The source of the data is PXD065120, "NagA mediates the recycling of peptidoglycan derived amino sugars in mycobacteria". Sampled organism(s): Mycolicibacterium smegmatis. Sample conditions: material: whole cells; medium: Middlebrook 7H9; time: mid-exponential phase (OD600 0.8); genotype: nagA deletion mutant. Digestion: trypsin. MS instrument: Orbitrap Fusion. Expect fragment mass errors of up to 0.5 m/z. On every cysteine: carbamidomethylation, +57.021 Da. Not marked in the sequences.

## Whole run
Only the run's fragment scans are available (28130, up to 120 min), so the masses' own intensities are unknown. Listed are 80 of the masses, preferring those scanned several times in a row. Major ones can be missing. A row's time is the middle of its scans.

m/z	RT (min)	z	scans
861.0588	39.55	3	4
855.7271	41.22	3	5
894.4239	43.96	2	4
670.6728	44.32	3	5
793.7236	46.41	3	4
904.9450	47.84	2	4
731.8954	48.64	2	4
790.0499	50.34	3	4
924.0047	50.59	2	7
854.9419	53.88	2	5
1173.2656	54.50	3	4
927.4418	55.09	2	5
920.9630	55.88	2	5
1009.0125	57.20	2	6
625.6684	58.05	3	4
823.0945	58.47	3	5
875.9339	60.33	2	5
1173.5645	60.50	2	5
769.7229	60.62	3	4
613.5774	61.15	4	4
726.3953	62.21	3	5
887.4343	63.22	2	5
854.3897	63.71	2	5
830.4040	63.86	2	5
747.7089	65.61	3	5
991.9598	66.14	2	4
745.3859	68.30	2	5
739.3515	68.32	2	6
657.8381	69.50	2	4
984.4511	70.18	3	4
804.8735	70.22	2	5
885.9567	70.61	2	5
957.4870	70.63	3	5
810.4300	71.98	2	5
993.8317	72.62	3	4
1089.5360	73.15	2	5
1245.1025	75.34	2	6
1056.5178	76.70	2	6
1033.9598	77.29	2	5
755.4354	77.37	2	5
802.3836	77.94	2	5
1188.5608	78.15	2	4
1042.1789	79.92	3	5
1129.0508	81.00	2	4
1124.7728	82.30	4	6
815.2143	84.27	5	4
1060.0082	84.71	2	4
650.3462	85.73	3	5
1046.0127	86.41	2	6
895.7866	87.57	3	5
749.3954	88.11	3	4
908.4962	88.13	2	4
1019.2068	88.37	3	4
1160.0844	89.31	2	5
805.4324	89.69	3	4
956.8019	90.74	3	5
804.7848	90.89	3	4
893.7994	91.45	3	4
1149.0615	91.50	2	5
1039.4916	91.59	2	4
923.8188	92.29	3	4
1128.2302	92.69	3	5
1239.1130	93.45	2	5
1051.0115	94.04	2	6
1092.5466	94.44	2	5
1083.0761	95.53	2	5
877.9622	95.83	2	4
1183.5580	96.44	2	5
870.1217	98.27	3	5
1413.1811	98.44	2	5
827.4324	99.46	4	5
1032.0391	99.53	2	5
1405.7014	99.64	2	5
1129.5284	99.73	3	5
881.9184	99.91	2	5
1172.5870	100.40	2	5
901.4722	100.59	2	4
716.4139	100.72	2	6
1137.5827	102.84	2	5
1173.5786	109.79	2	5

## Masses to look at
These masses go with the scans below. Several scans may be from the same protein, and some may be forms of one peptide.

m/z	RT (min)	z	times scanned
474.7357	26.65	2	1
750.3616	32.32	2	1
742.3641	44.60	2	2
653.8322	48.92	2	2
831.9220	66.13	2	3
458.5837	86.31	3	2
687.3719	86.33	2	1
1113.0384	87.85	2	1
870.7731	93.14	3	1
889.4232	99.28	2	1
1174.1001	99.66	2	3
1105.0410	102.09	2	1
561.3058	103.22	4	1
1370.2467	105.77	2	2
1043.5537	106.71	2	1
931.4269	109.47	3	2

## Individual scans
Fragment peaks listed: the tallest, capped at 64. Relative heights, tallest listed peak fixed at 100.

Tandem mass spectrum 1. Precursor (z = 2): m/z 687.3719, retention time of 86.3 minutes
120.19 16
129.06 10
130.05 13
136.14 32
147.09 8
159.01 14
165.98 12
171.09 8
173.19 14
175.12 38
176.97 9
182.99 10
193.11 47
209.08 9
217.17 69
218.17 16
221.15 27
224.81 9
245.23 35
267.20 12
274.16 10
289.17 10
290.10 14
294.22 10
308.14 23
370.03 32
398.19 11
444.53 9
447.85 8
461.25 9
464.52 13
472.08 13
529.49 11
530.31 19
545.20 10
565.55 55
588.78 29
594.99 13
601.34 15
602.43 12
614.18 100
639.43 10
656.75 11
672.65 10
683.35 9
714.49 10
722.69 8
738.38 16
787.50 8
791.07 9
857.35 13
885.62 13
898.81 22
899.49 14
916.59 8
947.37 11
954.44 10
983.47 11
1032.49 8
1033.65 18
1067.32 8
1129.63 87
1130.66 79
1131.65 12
Assignments: y1 (175.12), y4 (530.31), y5 (601.34), y6 (738.38), y6²⁺ (370.03), y7 (885.62), y8 (1032.49), y9 (1129.63), y9²⁺ (565.55), y10²⁺ (614.18), b2 (245.23), a2 (217.17), a4 (461.25)
Rank 1: FPPFFHALLER
Estimated confidence: near certain, 99%

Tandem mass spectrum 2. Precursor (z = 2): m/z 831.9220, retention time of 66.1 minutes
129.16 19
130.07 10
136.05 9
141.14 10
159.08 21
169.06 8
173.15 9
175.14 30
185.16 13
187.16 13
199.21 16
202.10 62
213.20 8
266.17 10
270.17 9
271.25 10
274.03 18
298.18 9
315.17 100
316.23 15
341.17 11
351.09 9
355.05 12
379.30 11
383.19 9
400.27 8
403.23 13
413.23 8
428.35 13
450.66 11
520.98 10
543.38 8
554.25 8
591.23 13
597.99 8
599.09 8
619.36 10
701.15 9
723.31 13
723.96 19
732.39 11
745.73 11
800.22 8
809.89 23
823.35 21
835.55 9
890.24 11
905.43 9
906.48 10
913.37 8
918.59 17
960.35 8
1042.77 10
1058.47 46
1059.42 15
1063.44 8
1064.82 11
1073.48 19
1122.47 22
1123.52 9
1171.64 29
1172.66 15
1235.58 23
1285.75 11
Assignments: y1 (175.14), y3 (403.23), y6 (732.39), y8 (918.59), y10 (1122.47), y11 (1235.58), b2 (202.10), b3 (315.17), b4 (428.35), b2-NH3 (185.16), b3-NH3 (298.18), b9-H2O (913.37), a4 (400.27), y10 M+1 (1123.52)
Rank 1: SNLILGM[+15.9949]GETIDEVR
Estimated confidence: near certain, 99%

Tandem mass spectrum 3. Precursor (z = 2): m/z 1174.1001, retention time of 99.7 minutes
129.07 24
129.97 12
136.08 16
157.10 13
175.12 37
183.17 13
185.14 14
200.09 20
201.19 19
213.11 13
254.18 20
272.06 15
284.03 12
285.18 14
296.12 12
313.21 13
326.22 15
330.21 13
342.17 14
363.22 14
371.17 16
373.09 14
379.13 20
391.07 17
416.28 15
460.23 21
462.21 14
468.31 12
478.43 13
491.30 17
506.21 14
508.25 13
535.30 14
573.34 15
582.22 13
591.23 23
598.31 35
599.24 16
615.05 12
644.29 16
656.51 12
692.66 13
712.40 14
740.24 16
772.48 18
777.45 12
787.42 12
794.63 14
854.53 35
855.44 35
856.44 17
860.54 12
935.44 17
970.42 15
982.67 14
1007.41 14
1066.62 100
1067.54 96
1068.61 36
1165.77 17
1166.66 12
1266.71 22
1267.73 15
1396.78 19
Assignments: y1 (175.12), y5 (598.31), y6 (712.40), y8 (854.53), y10 (1066.62), y12 (1266.71), b2 (201.19), b3 (272.06), b6 (591.23), y1-H2O (157.10), b2-H2O (183.17), b3-H2O (254.18), b6-H2O (573.34), Y immonium (136.08), y5 M+1 (599.24), y12 M+1 (1267.73)
Rank 1: ISAYGVFDVETVPDAANPNVLR
Estimated confidence: very likely, 90%

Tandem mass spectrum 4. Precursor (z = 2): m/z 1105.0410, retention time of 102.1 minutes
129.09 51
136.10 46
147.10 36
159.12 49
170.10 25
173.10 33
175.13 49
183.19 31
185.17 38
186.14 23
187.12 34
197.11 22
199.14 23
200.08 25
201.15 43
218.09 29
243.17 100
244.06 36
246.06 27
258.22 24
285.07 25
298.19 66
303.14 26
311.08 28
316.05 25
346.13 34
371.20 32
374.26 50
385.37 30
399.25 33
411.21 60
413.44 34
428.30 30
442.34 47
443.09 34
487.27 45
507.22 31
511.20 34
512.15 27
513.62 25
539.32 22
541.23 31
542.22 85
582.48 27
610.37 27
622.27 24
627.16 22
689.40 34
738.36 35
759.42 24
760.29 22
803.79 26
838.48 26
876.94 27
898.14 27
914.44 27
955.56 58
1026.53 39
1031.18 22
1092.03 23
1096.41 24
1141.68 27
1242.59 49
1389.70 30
Assignments: y1 (147.10), y2 (218.09), y5 (507.22), y6 (622.27), y7 (759.42), y9 (955.56), y10 (1026.53), y11 (1141.68), y12 (1242.59), y13 (1389.70), b2 (129.09), b3 (243.17), b4 (374.26), b5 (487.27), y2-H2O (200.08)
Rank 1: AGNMLSVFFTDAPVHDFAAAK
Estimated confidence: near certain, 99%

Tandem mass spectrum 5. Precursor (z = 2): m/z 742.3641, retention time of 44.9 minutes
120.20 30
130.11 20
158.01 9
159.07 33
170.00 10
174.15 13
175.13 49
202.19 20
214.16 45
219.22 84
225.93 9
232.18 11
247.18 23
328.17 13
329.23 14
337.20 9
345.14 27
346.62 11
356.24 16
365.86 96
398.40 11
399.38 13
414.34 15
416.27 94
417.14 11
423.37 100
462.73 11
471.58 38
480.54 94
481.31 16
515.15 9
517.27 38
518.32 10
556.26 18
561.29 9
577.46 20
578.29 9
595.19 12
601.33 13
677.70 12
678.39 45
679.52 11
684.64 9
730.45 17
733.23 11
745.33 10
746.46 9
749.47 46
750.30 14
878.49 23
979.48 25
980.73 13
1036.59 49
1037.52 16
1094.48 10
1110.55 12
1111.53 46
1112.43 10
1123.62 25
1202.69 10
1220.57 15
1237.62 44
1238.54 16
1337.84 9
Assignments: y1 (175.13), y5 (577.46), y6 (678.39), y7 (749.47), y8 (878.49), y9 (979.48), y10 (1036.59), y11 (1123.62), y12 (1237.62), b2 (247.18), y12-NH3 (1220.57), a2 (219.22), parent-H2O²⁺ (733.23), y6 M+1 (679.52), y7 M+1 (750.30), y10 M+1 (1037.52), y12 M+1 (1238.54)
Rank 1: FVNSGTEATMSAIR
Estimated confidence: near certain, 99%

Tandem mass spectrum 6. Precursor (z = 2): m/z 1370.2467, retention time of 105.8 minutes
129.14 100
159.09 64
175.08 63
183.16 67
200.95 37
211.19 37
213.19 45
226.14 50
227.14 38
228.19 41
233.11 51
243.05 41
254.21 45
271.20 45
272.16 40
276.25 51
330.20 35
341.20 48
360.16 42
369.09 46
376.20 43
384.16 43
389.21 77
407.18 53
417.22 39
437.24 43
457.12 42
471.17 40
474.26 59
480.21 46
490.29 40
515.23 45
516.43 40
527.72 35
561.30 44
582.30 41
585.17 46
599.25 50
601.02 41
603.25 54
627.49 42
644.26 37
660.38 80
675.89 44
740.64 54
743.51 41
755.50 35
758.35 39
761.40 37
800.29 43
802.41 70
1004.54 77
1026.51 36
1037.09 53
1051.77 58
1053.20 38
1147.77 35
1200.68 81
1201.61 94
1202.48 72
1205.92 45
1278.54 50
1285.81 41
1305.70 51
Assignments: y1 (175.08), y3 (389.21), y4 (490.29), y5 (603.25), y6 (660.38), y8 (802.41), y10 (1004.54), y12 (1200.68), a3 (254.21)
Rank 1: LAPLGPVYQAGTLSGNPVAMAAGLTTLR
Estimated confidence: very likely, 90%

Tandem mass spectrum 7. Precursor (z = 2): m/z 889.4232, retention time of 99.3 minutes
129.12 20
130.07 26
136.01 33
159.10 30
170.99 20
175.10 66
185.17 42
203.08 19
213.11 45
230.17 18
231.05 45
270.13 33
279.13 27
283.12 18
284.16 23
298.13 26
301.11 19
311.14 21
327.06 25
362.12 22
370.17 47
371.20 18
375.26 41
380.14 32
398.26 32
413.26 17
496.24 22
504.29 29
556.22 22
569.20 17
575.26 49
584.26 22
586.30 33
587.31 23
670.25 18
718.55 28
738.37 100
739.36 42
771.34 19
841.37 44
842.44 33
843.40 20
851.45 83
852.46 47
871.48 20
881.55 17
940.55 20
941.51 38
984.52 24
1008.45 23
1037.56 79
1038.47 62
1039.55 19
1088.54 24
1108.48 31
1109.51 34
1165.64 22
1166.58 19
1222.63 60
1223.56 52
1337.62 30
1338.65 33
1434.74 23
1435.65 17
Assignments: y1 (175.10), y3 (375.26), y4 (504.29), y5 (575.26), y6 (738.37), y7 (851.45), y8 (1037.56), y9 (1108.48), y10 (1165.64), y11 (1222.63), y12 (1337.62), y13 (1434.74), b2 (231.05), b5 (556.22), b7 (670.25), b2-H2O (213.11), b3-NH3 (327.06), a2 (203.08), a4 (413.26), Y immonium (136.01), W immonium (159.10), y6 M+1 (739.36), y7 M+1 (852.46), y8 M+1 (1038.47), y10 M+1 (1166.58), y11 M+1 (1223.56), y13 M+1 (1435.65)
Rank 1: DDLPDGGAWLYAETVR
Estimated confidence: near certain, 99%

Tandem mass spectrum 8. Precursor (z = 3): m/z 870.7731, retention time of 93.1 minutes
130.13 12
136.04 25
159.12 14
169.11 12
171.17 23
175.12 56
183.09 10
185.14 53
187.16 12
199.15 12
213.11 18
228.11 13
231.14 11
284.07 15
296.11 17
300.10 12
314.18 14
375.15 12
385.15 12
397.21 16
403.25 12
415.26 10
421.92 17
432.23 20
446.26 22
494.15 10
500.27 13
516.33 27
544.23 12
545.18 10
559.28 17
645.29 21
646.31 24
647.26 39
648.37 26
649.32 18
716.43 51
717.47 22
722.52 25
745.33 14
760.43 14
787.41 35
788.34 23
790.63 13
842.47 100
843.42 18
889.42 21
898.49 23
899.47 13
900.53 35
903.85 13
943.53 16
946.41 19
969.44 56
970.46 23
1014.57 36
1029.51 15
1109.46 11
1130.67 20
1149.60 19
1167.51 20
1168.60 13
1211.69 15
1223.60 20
Assignments: y1 (175.12), y3 (403.25), y4 (516.33), y5 (645.29), y6 (716.43), y7 (787.41), y8 (900.53), y9 (1029.51), y10 (1130.67), y13²⁺ (722.52), b2 (171.17), b3 (300.10), b5 (494.15), b9 (898.49), b10 (969.44), b12 (1167.51), b12-H2O (1149.60), y6 M+1 (717.47), y7 M+1 (788.34), b9 M+1 (899.47), b10 M+1 (970.46), b12 M+1 (1168.60)
Rank 1: VAEHGLSFGAPTPSETELAAEIIDR
Estimated confidence: near certain, 99%

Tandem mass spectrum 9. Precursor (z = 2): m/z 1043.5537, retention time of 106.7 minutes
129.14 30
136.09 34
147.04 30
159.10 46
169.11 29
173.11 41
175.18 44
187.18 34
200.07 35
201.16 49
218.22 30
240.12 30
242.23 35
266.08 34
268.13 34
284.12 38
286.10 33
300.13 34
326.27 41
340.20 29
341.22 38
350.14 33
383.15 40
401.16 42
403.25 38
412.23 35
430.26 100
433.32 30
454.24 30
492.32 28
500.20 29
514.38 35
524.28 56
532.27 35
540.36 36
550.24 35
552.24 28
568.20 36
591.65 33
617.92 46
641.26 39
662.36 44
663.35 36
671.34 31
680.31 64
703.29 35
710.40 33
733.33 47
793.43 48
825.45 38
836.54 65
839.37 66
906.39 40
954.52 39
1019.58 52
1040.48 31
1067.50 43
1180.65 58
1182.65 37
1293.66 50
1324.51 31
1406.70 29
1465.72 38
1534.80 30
Assignments: y1 (175.18), y6 (710.40), y7 (839.37), y8 (954.52), y9 (1067.50), y10 (1180.65), y11 (1293.66), y12 (1406.70), y14 (1534.80), y15²⁺ (836.54), b3 (286.10), b5 (552.24), b7 (680.31), b8 (793.43), b9 (906.39), b9²⁺ (454.24), b10 (1019.58), b3-H2O (268.13), b7-H2O (662.36), a2 (187.18), a5 (524.28)
Rank 1: ITAEHGALLILDEVMTGFR
Estimated confidence: near certain, 99%

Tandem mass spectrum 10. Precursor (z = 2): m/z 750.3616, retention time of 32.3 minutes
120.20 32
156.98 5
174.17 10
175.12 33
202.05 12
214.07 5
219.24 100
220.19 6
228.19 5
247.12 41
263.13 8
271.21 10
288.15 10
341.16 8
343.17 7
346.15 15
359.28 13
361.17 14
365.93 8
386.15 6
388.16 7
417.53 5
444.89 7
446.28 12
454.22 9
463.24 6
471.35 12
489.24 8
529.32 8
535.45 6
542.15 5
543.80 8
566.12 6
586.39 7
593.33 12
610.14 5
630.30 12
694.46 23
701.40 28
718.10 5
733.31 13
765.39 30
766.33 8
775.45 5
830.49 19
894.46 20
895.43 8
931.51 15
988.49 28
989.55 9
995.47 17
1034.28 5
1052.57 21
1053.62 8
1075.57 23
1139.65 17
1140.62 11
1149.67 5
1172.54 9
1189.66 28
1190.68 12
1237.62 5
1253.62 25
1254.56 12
Relative to scan 5, this peptide measures about 15.99 Da heavier. Shared peaks include that scan's b2 and y1. Moved by the same mass: that scan's y5 to 593.33, y6 to 694.46, y7 to 765.39, y8 to 894.46, y9 to 995.47.
Assignments: y1 (175.12), y2 (288.15), y3 (359.28), y4 (446.28), y5 (593.33), y6 (694.46), y7 (765.39), y8 (894.46), y9 (995.47), y10 (1052.57), y11 (1139.65), y12 (1253.62), b2 (247.12), b3 (361.17), y2-NH3 (271.21), y3-H2O (341.16), y9-H2O²⁺ (489.24), b3-H2O (343.17), a2 (219.24), y7 M+1 (766.33), y8 M+1 (895.43), y10 M+1 (1053.62), y11 M+1 (1140.62), y12 M+1 (1254.56)
Rank 1: FVNSGTEATM[+15.9949]SAIR
Estimated confidence: near certain, 99%

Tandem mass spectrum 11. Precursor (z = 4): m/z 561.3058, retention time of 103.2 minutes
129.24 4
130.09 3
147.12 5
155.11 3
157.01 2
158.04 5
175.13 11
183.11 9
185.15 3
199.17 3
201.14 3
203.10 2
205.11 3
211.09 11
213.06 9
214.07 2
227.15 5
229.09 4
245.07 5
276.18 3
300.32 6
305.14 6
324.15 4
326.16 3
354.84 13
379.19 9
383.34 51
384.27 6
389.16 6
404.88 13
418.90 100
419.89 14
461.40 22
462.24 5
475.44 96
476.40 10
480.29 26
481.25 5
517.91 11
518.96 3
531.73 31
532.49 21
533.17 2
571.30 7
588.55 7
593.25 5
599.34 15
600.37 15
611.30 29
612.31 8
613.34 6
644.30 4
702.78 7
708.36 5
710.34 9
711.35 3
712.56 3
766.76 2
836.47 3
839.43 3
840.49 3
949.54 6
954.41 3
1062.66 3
Compared with scan 9, this peptide measures about 156.10 Da heavier. Shared peaks include scan 9's y1, y6, y7 and y8. Shifted by that mass: that scan's b5 to 708.36 (b6 here), b8 to 949.54 (b9 here), b9 to 1062.66 (b10 here).
Assignments: y1 (175.13), y3 (379.19), y4 (480.29), y5 (611.30), y6 (710.34), y7 (839.43), y8 (954.41), b5 (571.30), b6 (708.36), b7²⁺ (383.34), b8²⁺ (418.90), b9 (949.54), b9²⁺ (475.44), b10 (1062.66), b10²⁺ (531.73), y1-NH3 (158.04), y2-NH3 (305.14), y5-H2O (593.25), b6²⁺ or b10³⁺ (354.84), y4 M+1 (481.25), y5 M+1 (612.31), y6 M+1 (711.35)
Rank 1: RITAEHGALLILDEVMTGFR
Estimated confidence: near certain, 99%

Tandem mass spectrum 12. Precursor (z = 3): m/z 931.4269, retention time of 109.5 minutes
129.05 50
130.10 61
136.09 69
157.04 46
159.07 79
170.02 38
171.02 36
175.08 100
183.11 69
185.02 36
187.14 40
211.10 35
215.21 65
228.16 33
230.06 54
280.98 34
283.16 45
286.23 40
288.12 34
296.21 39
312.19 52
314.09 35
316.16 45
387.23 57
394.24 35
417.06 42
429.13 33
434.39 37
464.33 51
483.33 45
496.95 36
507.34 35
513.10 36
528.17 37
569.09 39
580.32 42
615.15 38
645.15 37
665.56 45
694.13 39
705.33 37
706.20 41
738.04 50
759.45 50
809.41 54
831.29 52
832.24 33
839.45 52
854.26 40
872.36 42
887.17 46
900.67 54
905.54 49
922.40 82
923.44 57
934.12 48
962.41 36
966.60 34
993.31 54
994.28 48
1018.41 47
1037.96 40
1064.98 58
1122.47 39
Assignments: y1 (175.08), y4 (464.33), y7 (809.41), y8 (922.40), y9 (993.31), b16²⁺ (900.67), y2-H2O (228.16), a2 (129.05), b2 or y1-H2O (157.04), Y immonium (136.09), W immonium (159.07), y8 M+1 (923.44)
Rank 1: GVYPPCSAFETWFVSAALDDDAFAR
Estimated confidence: very likely, 90%

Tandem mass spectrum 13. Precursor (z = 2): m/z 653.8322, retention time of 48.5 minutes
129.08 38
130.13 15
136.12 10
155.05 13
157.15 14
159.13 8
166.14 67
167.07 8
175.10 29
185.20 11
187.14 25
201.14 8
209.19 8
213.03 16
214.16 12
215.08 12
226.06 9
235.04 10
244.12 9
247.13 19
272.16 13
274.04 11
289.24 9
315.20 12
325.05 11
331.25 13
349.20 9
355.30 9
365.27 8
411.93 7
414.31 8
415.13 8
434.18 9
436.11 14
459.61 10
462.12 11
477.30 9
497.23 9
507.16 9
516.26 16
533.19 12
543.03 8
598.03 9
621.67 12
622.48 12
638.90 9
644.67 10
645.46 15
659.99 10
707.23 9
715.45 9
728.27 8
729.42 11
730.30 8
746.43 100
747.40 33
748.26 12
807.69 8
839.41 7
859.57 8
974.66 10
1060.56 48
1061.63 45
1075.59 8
Assignments: y1 (175.10), y3 (289.24), y4 (436.11), y5 (507.16), y8 (746.43), y9 (859.57), y12 (1060.56), b2 (247.13), b12 (1075.59), y1-H2O (157.15), y2-NH3 (215.08), y3-NH3 (272.16), a6 (533.19), b8 or y8-NH3 (729.42), y8 M+1 (747.40)
Rank 1: VM[+15.9949]SGGLPAAAFGGR
Estimated confidence: near certain, 99%

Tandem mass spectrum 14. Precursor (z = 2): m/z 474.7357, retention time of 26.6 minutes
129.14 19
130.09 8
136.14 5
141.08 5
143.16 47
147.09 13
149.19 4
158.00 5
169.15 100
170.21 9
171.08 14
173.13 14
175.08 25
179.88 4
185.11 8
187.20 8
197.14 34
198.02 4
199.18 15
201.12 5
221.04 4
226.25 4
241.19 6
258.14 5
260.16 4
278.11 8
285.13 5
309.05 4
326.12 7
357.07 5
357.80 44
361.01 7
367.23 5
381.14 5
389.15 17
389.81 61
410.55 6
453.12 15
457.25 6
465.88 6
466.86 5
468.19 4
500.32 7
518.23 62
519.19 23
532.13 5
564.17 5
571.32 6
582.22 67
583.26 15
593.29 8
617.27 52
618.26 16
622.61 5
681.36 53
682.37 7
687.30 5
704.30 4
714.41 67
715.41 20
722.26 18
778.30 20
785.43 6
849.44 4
Assignments: y1 (175.08), y3 (453.12), y4 (582.22), y5 (681.36), y6 (778.30), y6²⁺ (389.81), y7 (849.44), b2 (171.08), b4 (367.23), y1-NH3 (158.00), y4-H2O (564.17), a2 (143.16), y4 M+1 (583.26), y5 M+1 (682.37)
Rank 1: VAPVEM[+15.9949]MR
Estimated confidence: toss-up, 55%
Close rivals: VAPVEMM[+15.9949]R (toss-up, 45%)
These differ only in where the modification sits.

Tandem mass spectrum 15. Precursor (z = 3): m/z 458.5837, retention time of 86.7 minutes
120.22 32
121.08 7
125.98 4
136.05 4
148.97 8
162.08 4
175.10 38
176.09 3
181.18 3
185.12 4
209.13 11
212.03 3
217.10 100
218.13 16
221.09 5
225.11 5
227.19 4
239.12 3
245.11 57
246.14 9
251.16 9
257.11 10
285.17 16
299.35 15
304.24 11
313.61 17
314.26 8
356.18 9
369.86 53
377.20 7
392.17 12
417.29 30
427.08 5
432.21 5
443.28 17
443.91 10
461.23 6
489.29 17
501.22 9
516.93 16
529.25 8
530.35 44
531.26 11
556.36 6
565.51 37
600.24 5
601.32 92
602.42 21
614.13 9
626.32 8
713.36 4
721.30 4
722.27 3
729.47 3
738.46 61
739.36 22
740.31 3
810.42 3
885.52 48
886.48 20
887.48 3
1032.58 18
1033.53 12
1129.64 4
The same neutral mass as scan 1, in a different charge state and at about the same time. Shared peaks include scan 1's y5, y6, y6²⁺, y7, y8, y9, y9²⁺ and y10²⁺.
Assignments: y1 (175.10), y2 (304.24), y3 (417.29), y3²⁺ (209.13), y4 (530.35), y5 (601.32), y6 (738.46), y6²⁺ (369.86), y7 (885.52), y7²⁺ (443.28), y8 (1032.58), y8²⁺ (516.93), y9 (1129.64), y9²⁺ (565.51), y10²⁺ (614.13), b2 (245.11), b4 (489.29), b10²⁺ (600.24), y9-H2O²⁺ (556.36), b2-H2O (227.19), a2 (217.10), a3 (314.26), a4 (461.23), F immonium (120.22), y4 M+1 (531.26), y5 M+1 (602.42), y6 M+1 (739.36), y7 M+1 (886.48), y8 M+1 (1033.53)
Rank 1: FPPFFHALLER
Estimated confidence: near certain, 99%

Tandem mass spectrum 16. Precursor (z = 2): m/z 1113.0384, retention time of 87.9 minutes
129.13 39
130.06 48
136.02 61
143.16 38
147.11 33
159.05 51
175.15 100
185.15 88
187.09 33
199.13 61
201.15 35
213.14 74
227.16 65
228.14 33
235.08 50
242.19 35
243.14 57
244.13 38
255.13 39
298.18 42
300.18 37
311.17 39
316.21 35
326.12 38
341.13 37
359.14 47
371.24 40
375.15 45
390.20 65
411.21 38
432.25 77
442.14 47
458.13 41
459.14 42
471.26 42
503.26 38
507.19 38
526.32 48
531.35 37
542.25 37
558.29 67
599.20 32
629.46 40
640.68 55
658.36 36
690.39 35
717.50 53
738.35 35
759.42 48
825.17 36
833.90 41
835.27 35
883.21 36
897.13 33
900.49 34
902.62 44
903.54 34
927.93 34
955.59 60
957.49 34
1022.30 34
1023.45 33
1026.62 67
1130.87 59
Compared with scan 4, the neutral mass is about 15.99 Da heavier. The peaks in common include that scan's b2, b3, y1, y5, y7, y9 and y10. Moved by the same mass: that scan's b4 to 390.20, b5 to 503.26.
Assignments: y1 (147.11), y5 (507.19), y7 (759.42), y9 (955.59), y10 (1026.62), b2 (129.13), b3 (243.14), b4 (390.20), b5 (503.26)
Rank 1: AGNM[+15.9949]LSVFFTDAPVHDFAAAK
Estimated confidence: very likely, 90%

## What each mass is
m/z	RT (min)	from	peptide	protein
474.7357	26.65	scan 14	VAPVEM[+15.9949]MR (site uncertain)	hemL
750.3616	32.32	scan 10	FVNSGTEATM[+15.9949]SAIR	hemL
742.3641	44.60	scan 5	FVNSGTEATMSAIR	hemL
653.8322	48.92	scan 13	VM[+15.9949]SGGLPAAAFGGR	hemL
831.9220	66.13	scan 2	SNLILGM[+15.9949]GETIDEVR	lipA
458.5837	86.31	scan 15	FPPFFHALLER	hemL
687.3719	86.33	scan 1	FPPFFHALLER	hemL
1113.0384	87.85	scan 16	AGNM[+15.9949]LSVFFTDAPVHDFAAAK	hemL
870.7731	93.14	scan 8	VAEHGLSFGAPTPSETELAAEIIDR	hemL
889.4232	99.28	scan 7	DDLPDGGAWLYAETVR	lipA
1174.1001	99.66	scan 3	ISAYGVFDVETVPDAANPNVLR	galU
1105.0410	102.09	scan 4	AGNMLSVFFTDAPVHDFAAAK	hemL
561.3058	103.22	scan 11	RITAEHGALLILDEVMTGFR	hemL
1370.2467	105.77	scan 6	LAPLGPVYQAGTLSGNPVAMAAGLTTLR	hemL
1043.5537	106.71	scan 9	ITAEHGALLILDEVMTGFR	hemL
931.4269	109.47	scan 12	GVYPPCSAFETWFVSAALDDDAFAR	hemL

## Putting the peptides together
- Scans 1, 4, 5, 6, 8, 9, 10, 11, 12, 13, 14, 15 and 16: 10 peptides of Glutamate-1-semialdehyde 2,1-aminomutase (hemL, A0QR33). These scans cover residues 96-142, 243-262, 284-297, 304-331, 368-388 and 395-430 of its 451 residues.
- Scans 2 and 7: 2 peptides of Lipoyl synthase (lipA, A0R075). These scans cover residues 126-141 and 216-230 of its 314 residues.